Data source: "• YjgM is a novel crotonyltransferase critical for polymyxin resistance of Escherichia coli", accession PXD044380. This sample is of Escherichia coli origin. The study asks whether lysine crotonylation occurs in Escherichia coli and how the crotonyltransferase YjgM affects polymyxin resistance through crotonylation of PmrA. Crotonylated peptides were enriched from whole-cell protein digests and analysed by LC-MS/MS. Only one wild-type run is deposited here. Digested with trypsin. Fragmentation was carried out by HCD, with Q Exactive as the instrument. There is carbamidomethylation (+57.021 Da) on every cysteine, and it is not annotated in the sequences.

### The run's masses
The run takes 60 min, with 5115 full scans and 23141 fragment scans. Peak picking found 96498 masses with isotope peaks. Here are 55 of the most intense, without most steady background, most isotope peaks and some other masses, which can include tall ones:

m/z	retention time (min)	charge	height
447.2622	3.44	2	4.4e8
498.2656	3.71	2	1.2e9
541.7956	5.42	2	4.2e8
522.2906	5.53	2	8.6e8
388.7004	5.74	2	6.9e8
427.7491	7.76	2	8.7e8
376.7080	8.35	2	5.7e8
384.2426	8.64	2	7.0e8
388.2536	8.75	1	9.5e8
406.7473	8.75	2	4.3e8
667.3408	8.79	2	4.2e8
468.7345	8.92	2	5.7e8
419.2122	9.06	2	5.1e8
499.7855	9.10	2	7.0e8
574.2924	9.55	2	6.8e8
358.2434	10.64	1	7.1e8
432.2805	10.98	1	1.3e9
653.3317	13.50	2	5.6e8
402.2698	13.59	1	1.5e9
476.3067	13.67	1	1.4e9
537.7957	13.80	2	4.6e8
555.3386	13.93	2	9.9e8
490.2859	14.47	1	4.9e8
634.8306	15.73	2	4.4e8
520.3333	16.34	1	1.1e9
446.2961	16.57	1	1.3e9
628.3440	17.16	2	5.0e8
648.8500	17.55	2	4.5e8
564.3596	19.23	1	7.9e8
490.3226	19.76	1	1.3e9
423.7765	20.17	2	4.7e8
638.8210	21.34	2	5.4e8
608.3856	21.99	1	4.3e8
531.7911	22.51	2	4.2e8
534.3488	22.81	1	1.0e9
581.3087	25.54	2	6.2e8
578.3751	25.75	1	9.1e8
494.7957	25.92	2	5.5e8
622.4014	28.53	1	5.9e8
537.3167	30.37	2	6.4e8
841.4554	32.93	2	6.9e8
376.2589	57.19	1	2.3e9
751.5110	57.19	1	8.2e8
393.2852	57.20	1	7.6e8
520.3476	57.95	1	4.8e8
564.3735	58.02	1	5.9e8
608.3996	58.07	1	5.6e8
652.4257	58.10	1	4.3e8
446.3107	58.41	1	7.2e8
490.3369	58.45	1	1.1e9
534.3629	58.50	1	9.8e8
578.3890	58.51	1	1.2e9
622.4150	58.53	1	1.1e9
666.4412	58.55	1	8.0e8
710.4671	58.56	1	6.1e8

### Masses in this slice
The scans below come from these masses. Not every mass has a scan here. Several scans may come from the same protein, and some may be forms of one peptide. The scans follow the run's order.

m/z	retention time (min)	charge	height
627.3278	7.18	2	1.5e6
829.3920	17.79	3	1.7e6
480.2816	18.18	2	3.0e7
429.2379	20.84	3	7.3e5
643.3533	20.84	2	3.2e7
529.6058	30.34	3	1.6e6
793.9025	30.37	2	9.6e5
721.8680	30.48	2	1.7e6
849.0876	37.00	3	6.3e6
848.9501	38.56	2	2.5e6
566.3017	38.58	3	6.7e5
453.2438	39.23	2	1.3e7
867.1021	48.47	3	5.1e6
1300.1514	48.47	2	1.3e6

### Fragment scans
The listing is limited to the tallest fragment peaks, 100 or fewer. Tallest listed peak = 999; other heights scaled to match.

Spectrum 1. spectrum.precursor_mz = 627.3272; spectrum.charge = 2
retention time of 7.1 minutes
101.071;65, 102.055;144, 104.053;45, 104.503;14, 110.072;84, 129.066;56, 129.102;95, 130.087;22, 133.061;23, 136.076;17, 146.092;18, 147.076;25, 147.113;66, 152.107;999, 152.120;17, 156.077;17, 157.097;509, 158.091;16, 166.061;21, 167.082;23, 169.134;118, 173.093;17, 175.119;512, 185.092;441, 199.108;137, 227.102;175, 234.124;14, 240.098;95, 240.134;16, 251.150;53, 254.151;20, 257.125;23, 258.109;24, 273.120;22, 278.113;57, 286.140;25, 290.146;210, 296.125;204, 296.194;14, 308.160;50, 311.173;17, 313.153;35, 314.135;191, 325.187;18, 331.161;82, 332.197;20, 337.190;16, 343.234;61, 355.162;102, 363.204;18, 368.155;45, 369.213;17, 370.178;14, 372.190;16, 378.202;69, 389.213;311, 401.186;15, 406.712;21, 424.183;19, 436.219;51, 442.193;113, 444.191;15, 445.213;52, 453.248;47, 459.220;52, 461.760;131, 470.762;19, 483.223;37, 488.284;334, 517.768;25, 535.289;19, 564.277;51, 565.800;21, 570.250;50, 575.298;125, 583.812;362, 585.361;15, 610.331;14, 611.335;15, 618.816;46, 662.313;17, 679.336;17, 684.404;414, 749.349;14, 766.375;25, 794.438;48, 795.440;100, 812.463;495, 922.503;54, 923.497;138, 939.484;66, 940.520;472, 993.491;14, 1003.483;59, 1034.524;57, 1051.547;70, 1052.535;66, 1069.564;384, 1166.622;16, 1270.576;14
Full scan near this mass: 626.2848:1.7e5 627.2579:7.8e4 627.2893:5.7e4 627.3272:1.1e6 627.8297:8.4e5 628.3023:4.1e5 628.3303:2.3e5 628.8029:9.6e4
Marked peaks:
175.119 y1+ +R
290.146 y2+ +D
389.213 y3+ +V
488.284 y4+ +V
684.404 y5+ +K(cr)
812.463 y6+ +Q
940.520 y7+ +Q
470.762 y7++
1069.564 y8+ +E
535.289 y8++
1166.622 y9+ +P
583.812 y9++
185.092 b2+ +SP
314.135 b3+ +E
442.193 b4+ +Q
570.250 b5+ +Q
766.375 b6+ +K(cr)
158.091 y1-NH3+
273.120 y2-NH3+
372.190 y3-NH3+
795.440 y6-NH3+
922.503 y7-H2O+
923.497 y7-NH3+
461.760 y7-H2O++
1051.547 y8-H2O+
1052.535 y8-NH3+
575.298 y9-NH3++
167.082 b2-H2O+
296.125 b3-H2O+
424.183 b4-H2O+
749.349 b6-NH3+
157.097 a2+
286.140 a3+
618.816 precursor-NH3++
199.108 int(PE-CO)
227.102 int(PE)
240.098 int(EQ-H2O)
257.125 int(QQ)
258.109 int(EQ)
296.194 int(K(cr)V)
325.187 int(QK(cr))
355.162 int(PEQ)
453.248 int(QQK(cr))
483.223 int(PEQQ)
101.071 immonium Q
102.055 immonium E
Possible identities:
1. SPEQQK(cr)VVDR (confidence 99%)

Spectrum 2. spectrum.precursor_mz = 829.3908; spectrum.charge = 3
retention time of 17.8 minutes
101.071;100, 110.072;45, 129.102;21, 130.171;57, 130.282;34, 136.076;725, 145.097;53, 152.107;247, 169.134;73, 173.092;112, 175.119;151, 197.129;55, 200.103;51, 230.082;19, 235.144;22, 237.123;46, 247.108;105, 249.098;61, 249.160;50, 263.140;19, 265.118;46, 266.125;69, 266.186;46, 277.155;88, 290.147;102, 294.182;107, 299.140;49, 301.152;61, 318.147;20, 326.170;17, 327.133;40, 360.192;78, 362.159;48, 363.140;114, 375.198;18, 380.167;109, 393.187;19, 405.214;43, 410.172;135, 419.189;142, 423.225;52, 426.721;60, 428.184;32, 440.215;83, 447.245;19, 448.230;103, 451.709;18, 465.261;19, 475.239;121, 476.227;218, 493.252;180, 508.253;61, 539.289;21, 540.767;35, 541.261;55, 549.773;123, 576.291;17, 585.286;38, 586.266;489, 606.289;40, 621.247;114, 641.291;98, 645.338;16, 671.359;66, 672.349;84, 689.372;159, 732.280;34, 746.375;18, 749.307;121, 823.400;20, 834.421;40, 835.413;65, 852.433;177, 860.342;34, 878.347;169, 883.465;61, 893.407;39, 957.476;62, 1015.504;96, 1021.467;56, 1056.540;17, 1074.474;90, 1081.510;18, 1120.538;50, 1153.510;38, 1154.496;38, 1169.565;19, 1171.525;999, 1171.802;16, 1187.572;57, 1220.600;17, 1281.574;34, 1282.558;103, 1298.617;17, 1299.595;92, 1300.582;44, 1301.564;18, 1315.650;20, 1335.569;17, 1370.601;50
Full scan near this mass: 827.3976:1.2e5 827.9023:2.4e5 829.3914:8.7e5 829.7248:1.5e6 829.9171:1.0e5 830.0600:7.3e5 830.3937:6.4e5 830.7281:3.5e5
Marked peaks:
175.119 y1+ +R
290.147 y2+ +D
419.189 y3+ +E
621.247 y5+ +SD
749.307 y6+ +Q
878.347 y7+ +E
1074.474 y8+ +K(cr)
1171.525 y9+ +P
586.266 y9++
1299.595 y10+ +Q
1370.601 y11+ +A
266.125 b2+ +QH
380.167 b3+ +N
493.252 b4+ +I
689.372 b6+ +PV
852.433 b7+ +Y
426.721 b7++
1015.504 b8+ +Y
508.253 b8++
1187.572 b10+ +TA
1315.650 b11+ +Q
732.280 y6-NH3+
860.342 y7-H2O+
1153.510 y9-H2O+
1154.496 y9-NH3+
1281.574 y10-H2O+
1282.558 y10-NH3+
641.291 y10-H2O++
249.098 b2-NH3+
362.159 b3-H2O+
363.140 b3-NH3+
475.239 b4-H2O+
476.227 b4-NH3+
671.359 b6-H2O+
672.349 b6-NH3+
834.421 b7-H2O+
835.413 b7-NH3+
549.773 b9-H2O++
1169.565 b10-H2O+
585.286 b10-H2O++
1298.617 b11-NH3+
101.071 a1+
465.261 a4+
823.400 precursor-H2O+++
145.097 int(TA-CO)
169.134 int(PV-CO)
173.092 int(TA)
197.129 int(PV)
200.103 int(AQ)
235.144 int(VY-CO)
237.123 int(YT-CO)
247.108 int(YT-H2O)
263.140 int(VY)
265.118 int(YT)
266.186 int(PK(cr)-CO)
294.182 int(PK(cr))
299.140 int(YY-CO)
301.152 int(TAQ)
326.170 int(K(cr)E)
327.133 int(YY)
360.192 int(PVY)
405.214 int(PK(cr)E-H2O)
410.172 int(YYT-H2O)
423.225 int(PK(cr)E)
428.184 int(YYT)
541.261 int(K(cr)EQS)
110.072 immonium H
136.076 immonium Y
Possible identities:
1. QHNIPVYYTAQPK(cr)EQSDEDR (confidence 99%)

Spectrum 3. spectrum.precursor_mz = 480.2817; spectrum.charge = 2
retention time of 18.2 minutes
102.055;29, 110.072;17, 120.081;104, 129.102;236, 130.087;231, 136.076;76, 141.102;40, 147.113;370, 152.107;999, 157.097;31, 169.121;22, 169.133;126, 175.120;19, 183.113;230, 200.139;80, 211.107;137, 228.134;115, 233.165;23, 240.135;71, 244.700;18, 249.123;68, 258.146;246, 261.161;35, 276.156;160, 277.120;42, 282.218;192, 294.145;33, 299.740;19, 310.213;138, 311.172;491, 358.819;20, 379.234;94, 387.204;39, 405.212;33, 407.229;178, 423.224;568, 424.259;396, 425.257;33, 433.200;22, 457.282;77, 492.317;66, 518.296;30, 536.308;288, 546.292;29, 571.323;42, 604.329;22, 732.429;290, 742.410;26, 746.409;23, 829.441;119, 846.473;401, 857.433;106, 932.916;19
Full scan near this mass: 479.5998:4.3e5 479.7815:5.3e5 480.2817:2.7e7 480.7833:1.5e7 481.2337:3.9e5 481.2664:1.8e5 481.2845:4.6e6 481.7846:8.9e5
Marked peaks:
147.113 y1+ +K
276.156 y2+ +E
423.224 y3+ +F
536.308 y4+ +I
732.429 y5+ +K(cr)
846.473 y6+ +N
228.134 b2+ +LN
424.259 b3+ +K(cr)
407.229 b6++ +IFE
129.102 y1-H2O+
130.087 y1-NH3+
258.146 y2-H2O+
405.212 y3-H2O+
518.296 y4-H2O+
829.441 y6-NH3+
211.107 b2-NH3+
200.139 a2+
233.165 int(IF-CO)
249.123 int(FE-CO)
261.161 int(IF)
277.120 int(FE)
282.218 int(K(cr)I-CO)
310.213 int(K(cr)I)
311.172 int(NK(cr))
457.282 int(K(cr)IF)
571.323 int(NK(cr)IF)
102.055 immonium E
120.081 immonium F
Possible identities:
1. LNK(cr)IFEK (confidence 99%)

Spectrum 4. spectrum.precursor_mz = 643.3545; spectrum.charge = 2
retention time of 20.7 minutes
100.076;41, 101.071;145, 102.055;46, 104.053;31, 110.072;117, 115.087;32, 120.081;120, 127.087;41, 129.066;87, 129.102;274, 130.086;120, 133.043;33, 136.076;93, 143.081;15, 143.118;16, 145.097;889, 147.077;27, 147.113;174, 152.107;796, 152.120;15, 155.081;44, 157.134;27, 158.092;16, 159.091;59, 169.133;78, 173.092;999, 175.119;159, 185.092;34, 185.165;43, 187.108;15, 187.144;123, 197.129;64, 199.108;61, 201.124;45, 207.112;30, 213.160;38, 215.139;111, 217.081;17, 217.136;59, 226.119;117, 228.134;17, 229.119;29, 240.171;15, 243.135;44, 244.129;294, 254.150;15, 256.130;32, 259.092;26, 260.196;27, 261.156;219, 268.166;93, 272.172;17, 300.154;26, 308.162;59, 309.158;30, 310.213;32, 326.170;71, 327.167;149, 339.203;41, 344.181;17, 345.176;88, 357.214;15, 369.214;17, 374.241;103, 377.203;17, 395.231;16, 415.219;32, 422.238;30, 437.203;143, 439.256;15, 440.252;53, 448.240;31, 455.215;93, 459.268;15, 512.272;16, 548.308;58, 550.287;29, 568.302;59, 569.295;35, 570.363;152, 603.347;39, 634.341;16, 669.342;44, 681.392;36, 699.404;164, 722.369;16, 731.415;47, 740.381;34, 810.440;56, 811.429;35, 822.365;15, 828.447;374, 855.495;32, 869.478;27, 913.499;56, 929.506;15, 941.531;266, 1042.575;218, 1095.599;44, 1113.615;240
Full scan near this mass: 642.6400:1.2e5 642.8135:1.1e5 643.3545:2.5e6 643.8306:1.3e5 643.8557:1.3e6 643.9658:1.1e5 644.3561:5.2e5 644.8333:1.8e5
Marked peaks:
147.113 y1+ +K
261.156 y2+ +N
374.241 y3+ +L
570.363 y4+ +K(cr)
699.404 y5+ +E
828.447 y6+ +E
941.531 y7+ +L
1042.575 y8+ +T
1113.615 y9+ +A
173.092 b2+ +TA
244.129 b3+ +A
345.176 b4+ +T
129.102 y1-H2O+
130.086 y1-NH3+
357.214 y3-NH3+
681.392 y5-H2O+
810.440 y6-H2O+
1095.599 y9-H2O+
548.308 y9-H2O++
155.081 b2-H2O+
226.119 b3-H2O+
327.167 b4-H2O+
440.252 b5-H2O+
569.295 b6-H2O+
145.097 a2+
115.087 int(AA-CO)
143.081 int(AA)
187.144 int(TL-CO)
197.129 int(TL-H2O)
215.139 int(TL)
228.134 int(LN)
243.135 int(LE)
259.092 int(EE)
308.162 int(EK(cr)-H2O)
310.213 int(K(cr)L)
326.170 int(EK(cr))
344.181 int(TLE)
415.219 int(ATLE)
437.203 int(EEK(cr)-H2O)
439.256 int(EK(cr)L)
455.215 int(EEK(cr))
568.302 int(LEEK(cr))
102.055 immonium E
Possible identities:
1. TAATLEEK(cr)LNK (confidence 90%)

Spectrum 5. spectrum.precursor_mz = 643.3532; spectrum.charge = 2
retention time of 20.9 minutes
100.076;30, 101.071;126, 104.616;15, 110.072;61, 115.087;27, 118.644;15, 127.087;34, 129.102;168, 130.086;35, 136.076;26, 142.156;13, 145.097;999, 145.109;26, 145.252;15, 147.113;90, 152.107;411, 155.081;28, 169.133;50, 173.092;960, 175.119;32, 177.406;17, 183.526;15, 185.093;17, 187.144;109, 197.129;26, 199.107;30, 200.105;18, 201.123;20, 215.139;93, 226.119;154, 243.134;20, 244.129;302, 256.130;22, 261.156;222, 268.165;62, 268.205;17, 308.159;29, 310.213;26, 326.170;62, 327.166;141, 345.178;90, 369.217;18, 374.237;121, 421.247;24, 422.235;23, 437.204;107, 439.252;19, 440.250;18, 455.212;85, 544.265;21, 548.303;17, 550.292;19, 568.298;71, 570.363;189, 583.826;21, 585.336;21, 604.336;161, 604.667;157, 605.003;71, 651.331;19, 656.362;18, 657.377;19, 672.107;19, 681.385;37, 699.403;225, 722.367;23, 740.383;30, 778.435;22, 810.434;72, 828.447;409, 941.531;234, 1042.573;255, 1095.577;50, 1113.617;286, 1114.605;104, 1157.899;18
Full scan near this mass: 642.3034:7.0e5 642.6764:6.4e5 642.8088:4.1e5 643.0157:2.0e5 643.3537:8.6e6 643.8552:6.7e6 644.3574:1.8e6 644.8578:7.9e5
Same precursor as scan 4 and at about the same time. The peaks in common include scan 4's y2+, y3+, y4+, y5+, y6+, y7+, y8+ and y9+.
Marked peaks:
147.113 y1+ +K
261.156 y2+ +N
374.237 y3+ +L
570.363 y4+ +K(cr)
699.403 y5+ +E
828.447 y6+ +E
941.531 y7+ +L
1042.573 y8+ +T
1113.617 y9+ +A
173.092 b2+ +TA
244.129 b3+ +A
345.178 b4+ +T
129.102 y1-H2O+
130.086 y1-NH3+
810.434 y6-H2O+
548.303 y9-H2O++
583.826 y10-H2O++
155.081 b2-H2O+
226.119 b3-H2O+
327.166 b4-H2O+
440.250 b5-H2O+
145.097 a2+
187.144 int(TL-CO)
197.129 int(TL-H2O)
215.139 int(TL)
243.134 int(LE)
308.159 int(EK(cr)-H2O)
310.213 int(K(cr)L)
326.170 int(EK(cr))
421.247 int(EK(cr)L-H2O)
437.204 int(EEK(cr)-H2O)
439.252 int(EK(cr)L)
455.212 int(EEK(cr))
568.298 int(LEEK(cr))
Possible identities:
1. TAATLEEK(cr)LNK (confidence 90%)

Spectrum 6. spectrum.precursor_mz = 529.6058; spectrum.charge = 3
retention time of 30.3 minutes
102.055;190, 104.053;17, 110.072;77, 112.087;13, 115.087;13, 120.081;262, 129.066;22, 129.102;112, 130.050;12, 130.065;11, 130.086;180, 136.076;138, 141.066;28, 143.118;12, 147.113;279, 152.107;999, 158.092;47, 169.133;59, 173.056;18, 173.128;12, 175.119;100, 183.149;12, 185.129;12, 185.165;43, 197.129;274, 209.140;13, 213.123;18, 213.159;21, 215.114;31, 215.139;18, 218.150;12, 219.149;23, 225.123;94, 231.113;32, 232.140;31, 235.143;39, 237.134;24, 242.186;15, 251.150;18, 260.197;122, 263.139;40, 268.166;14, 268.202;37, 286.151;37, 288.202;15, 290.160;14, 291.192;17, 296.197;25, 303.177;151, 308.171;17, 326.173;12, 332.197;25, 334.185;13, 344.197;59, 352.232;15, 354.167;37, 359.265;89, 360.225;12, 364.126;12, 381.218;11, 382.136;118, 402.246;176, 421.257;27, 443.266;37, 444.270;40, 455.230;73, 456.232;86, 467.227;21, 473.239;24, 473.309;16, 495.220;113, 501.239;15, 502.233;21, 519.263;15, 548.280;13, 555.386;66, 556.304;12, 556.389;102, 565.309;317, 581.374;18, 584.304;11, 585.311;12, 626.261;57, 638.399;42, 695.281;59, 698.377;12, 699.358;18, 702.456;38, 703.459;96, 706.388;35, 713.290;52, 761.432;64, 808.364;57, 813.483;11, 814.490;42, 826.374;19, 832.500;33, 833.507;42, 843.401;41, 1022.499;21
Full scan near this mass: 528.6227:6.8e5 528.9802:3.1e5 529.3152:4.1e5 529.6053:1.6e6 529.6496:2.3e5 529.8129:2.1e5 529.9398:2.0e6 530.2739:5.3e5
Marked peaks:
175.119 y1+ +R
232.140 y2+ +G
303.177 y3+ +A
402.246 y4+ +V
565.309 y5+ +Y
761.432 y6+ +K(cr)
381.218 y6++
382.136 b3+ +DEH
495.220 b4+ +L
626.261 b5+ +M
713.290 b6+ +S
826.374 b7+ +L
1022.499 b8+ +K(cr)
158.092 y1-NH3+
215.114 y2-NH3+
286.151 y3-NH3+
548.280 y5-NH3+
364.126 b3-H2O+
695.281 b6-H2O+
808.364 b7-H2O+
467.227 a4+
102.055 immonium E
104.053 immonium M
110.072 immonium H
112.087 immonium R-NH3
136.076 immonium Y
Possible identities:
1. DEHLMSLK(cr)YVAGR (confidence 99%)

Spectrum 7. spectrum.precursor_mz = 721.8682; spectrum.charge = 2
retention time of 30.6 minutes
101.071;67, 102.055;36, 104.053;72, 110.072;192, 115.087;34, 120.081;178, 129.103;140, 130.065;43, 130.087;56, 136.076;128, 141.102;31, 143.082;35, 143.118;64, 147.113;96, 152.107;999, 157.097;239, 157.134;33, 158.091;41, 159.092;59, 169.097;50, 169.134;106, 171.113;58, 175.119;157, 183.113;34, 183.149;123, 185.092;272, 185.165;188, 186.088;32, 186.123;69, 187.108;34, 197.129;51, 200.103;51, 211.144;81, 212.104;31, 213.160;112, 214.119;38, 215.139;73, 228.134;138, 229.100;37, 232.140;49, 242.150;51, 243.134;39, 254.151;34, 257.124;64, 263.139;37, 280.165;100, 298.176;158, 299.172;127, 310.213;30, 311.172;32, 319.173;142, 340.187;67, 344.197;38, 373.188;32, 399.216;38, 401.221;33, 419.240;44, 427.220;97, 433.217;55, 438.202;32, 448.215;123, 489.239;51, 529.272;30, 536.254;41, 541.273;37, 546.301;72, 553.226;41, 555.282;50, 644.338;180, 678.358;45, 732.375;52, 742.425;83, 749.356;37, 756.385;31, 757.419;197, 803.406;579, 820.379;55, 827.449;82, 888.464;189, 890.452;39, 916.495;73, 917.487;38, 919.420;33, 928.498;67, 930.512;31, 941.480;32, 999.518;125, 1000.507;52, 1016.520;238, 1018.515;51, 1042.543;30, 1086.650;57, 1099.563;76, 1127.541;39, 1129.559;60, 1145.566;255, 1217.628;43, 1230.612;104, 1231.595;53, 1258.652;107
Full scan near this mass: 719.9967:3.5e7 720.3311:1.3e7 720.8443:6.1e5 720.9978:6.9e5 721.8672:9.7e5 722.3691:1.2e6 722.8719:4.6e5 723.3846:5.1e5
Marked peaks:
175.119 y1+ +R
232.140 y2+ +G
319.173 y3+ +S
448.215 y4+ +E
644.338 y5+ +K(cr)
757.419 y6+ +L
888.464 y7+ +M
1016.520 y8+ +Q
1145.566 y9+ +E
1258.652 y10+ +L
678.358 y11++ +P
185.092 b2+ +SP
298.176 b3+ +L
427.220 b4+ +E
555.282 b5+ +Q
158.091 y1-NH3+
1127.541 y9-H2O+
280.165 b3-H2O+
157.097 a2+
340.187 int(PLE)
373.188 int(QML)
101.071 immonium Q
102.055 immonium E
104.053 immonium M
Possible identities:
1. SPLEQMLK(cr)ESGR (confidence 99%)

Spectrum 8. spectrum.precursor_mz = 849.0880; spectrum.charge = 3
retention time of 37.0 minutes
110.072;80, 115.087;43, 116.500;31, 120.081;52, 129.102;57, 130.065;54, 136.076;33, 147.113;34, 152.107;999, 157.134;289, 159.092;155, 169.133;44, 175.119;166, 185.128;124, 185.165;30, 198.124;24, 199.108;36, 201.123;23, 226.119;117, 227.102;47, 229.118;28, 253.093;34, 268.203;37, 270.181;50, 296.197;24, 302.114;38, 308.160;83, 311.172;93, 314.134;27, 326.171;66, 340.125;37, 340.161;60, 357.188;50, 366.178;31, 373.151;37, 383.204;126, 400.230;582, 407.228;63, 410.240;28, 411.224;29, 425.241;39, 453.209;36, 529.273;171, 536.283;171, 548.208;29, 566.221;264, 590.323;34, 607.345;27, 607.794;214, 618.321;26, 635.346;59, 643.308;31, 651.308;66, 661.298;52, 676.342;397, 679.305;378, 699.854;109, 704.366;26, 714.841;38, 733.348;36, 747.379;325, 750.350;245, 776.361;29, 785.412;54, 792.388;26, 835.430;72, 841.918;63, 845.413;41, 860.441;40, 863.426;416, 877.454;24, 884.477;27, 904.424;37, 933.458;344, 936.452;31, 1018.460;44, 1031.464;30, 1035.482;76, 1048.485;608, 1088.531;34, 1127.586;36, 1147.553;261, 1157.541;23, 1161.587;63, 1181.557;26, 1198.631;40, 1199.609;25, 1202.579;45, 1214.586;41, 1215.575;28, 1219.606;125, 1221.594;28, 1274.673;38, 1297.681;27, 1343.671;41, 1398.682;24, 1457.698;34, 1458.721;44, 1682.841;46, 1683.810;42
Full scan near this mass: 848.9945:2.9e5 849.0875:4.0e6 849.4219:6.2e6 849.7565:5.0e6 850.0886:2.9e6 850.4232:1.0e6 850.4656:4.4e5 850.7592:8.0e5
Marked peaks:
175.119 y1+ +R
400.230 y3+ +PQ
529.273 y4+ +E
676.342 y5+ +F
747.379 y6+ +A
933.458 y7+ +W
1048.485 y8+ +D
1147.553 y9+ +V
1343.671 y10+ +K(cr)
1682.841 y13+ +PQN
841.918 y13++
185.128 b2+ +AL
411.224 b4+ +PE
863.426 b8+
1088.531 b10+ +PQ
1202.579 b11+ +N
699.854 b12++ +K(cr)
383.204 y3-NH3+
1031.464 y8-NH3+
845.413 b8-H2O+
157.134 a2+
835.430 a8+
198.124 int(PQ-CO)
199.108 int(PE-CO)
201.123 int(DI-CO)
226.119 int(PQ)
227.102 int(PE)
229.118 int(DI)
253.093 int(HD)
268.203 int(K(cr)V-CO)
296.197 int(K(cr)V)
302.114 int(DW)
311.172 int(NK(cr))
314.134 int(PES)
326.171 int(DIP)
340.125 int(SHD)
340.161 int(PQN)
366.178 int(HDI)
373.151 int(DWA)
410.240 int(NK(cr)V)
453.209 int(SHDI)
536.283 int(PQNK(cr))
566.221 int(PESHD)
679.305 int(PESHDI)
110.072 immonium H
120.081 immonium F
159.092 immonium W
Possible identities:
1. ALPESHDIPQNK(cr)VDWAFEPQR (confidence 90%)

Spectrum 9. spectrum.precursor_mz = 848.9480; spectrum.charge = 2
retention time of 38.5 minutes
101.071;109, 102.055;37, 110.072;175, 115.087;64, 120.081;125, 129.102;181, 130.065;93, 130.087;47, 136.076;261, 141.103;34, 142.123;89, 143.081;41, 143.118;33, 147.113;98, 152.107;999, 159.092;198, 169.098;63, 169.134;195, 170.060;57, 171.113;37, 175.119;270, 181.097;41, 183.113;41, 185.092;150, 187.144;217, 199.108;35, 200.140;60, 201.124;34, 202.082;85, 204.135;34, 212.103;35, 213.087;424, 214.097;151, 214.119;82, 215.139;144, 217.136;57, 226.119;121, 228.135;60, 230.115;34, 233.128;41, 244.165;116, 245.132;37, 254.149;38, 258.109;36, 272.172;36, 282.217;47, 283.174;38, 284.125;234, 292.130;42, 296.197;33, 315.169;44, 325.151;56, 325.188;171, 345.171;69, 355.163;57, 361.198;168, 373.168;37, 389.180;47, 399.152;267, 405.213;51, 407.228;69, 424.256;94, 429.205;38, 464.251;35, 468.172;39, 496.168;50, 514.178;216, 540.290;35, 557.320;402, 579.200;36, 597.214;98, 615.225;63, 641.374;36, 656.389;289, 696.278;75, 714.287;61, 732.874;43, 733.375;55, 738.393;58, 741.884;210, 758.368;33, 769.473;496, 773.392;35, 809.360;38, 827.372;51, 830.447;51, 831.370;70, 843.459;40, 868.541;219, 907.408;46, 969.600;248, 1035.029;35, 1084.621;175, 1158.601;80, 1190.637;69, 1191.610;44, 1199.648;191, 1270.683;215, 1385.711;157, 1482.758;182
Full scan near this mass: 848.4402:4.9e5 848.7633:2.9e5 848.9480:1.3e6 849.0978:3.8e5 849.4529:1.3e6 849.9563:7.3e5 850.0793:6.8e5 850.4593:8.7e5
Marked peaks:
175.119 y1+ +R
361.198 y2+ +W
557.320 y3+ +K(cr)
656.389 y4+ +V
769.473 y5+ +L
868.541 y6+ +V
1084.621 y8+ +DT
1199.648 y9+ +D
1270.683 y10+ +A
1385.711 y11+ +D
1482.758 y12+ +P
741.884 y12++
215.139 b2+ +LT
540.290 y3-NH3+
732.874 y12-H2O++
733.375 y12-NH3++
187.144 a2+
284.125 int(PDA)
399.152 int(PDAD)
514.178 int(PDADD)
615.225 int(PDADDT)
159.092 immonium W
Possible identities:
1. LTPDADDTVLVK(cr)WR (confidence 99%)

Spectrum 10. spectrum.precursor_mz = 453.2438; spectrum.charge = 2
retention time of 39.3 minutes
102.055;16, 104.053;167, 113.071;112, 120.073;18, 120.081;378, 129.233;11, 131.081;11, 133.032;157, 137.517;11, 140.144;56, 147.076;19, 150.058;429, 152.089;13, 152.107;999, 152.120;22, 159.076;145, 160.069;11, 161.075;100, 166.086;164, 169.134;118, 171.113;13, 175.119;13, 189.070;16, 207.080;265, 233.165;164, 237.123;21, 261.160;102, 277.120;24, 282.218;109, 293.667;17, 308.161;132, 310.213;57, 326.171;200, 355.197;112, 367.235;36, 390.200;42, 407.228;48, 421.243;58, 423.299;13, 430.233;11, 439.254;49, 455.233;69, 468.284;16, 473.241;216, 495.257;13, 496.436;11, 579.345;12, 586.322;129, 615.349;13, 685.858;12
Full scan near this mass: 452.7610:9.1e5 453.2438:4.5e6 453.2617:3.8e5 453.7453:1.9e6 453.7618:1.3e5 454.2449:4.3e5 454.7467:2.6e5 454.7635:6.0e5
Marked peaks:
150.058 y1+ +M
207.080 y2+ +G
261.160 b2+ +IF
390.200 b3+ +E
586.322 b4+ +K(cr)
293.667 b4++
189.070 y2-H2O+
233.165 a2+
367.235 int(K(cr)LG)
421.243 int(EK(cr)L-H2O)
439.254 int(EK(cr)L)
473.241 int(FEK(cr))
102.055 immonium E
104.053 immonium M
120.081 immonium F
Possible identities:
1. IFEK(cr)LGM (confidence 70%)
2. other (confidence 30%)

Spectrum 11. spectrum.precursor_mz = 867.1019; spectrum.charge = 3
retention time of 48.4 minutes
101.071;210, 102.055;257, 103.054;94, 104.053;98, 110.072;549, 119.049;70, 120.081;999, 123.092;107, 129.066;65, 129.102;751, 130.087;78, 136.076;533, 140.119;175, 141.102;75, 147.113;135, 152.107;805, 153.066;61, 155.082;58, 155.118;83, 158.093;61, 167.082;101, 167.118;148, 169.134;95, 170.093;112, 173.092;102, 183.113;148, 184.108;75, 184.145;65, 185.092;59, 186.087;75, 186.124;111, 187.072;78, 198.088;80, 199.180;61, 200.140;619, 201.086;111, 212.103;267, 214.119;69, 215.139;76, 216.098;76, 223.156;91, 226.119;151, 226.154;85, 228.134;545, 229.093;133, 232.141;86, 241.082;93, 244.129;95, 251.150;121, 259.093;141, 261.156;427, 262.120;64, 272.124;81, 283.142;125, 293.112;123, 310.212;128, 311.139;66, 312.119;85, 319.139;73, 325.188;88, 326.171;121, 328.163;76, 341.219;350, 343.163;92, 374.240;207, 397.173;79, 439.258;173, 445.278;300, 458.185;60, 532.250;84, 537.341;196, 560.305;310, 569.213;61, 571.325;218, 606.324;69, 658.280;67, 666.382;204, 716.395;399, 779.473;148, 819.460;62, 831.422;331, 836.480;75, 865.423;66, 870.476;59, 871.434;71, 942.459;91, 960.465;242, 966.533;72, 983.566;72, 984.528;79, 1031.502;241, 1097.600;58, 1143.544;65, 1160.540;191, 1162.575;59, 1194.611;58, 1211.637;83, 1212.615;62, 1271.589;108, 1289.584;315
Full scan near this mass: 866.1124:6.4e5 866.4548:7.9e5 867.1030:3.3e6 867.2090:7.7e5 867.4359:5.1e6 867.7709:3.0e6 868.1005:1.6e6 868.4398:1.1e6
Marked peaks:
147.113 y1+ +K
261.156 y2+ +N
374.240 y3+ +L
445.278 y4+ +A
560.305 y5+ +D
716.395 y7+ +GV
831.422 y8+ +D
960.465 y9+ +E
1031.502 y10+ +A
1160.540 y11+ +E
1289.584 y12+ +E
228.134 b2+ +NL
341.219 b3+ +L
537.341 b4+ +K(cr)
666.382 b5+ +E
779.473 b6+ +L
983.566 b8+ +GF
1097.600 b9+ +N
1211.637 b10+ +N
606.324 b10++
942.459 b16++
129.102 y1-H2O+
130.087 y1-NH3+
244.129 y2-NH3+
819.460 b7-NH3+
966.533 b8-NH3+
1194.611 b10-NH3+
200.140 a2+
173.092 int(EA-CO)
186.124 int(NV-CO)
187.072 int(DA)
201.086 int(EA)
214.119 int(NV)
229.093 int(NN)
241.082 int(EE-H2O)
259.093 int(EE)
262.120 int(FN)
272.124 int(DGV)
310.212 int(LK(cr))
319.139 int(GFN)
326.171 int(K(cr)E)
328.163 int(NNV)
343.163 int(NVE)
439.258 int(LK(cr)E)
102.055 immonium E
120.081 immonium F
Possible identities:
1. NLLK(cr)ELGFNNVEEAEDGVDALNK (confidence 99%)

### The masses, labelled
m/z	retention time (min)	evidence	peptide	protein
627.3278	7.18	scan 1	SPEQQK(cr)VVDR	entB
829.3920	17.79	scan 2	QHNIPVYYTAQPK(cr)EQSDEDR	entB
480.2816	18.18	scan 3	LNK(cr)IFEK	cheY
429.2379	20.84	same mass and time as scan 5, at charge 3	TAATLEEK(cr)LNK	cheY
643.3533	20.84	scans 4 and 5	TAATLEEK(cr)LNK	cheY
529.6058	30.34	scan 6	DEHLMSLK(cr)YVAGR	entB
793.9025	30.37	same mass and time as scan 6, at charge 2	DEHLMSLK(cr)YVAGR	entB
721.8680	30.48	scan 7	SPLEQMLK(cr)ESGR	entB
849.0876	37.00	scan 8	ALPESHDIPQNK(cr)VDWAFEPQR	entB
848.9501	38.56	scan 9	LTPDADDTVLVK(cr)WR	entB
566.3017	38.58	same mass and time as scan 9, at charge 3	LTPDADDTVLVK(cr)WR	entB
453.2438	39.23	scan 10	IFEK(cr)LGM (uncertain)	cheY, if the peptide is right
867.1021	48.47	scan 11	NLLK(cr)ELGFNNVEEAEDGVDALNK	cheY
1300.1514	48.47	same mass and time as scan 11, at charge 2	NLLK(cr)ELGFNNVEEAEDGVDALNK	cheY

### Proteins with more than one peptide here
- Scans 1, 2, 6, 7, 8 and 9: 6 peptides of Enterobactin synthase component B (entB, P0ADI5). These scans cover residues 10-30, 69-88, 102-125, 132-143 and 184-196 of its 285 residues.
- Scans 3, 4, 5 and 11: 3 peptides of Chemotaxis protein CheY (cheY, P0AE68). These scans cover residues 23-45 and 112-126 of its 129 residues. Scan 10 may belong here too.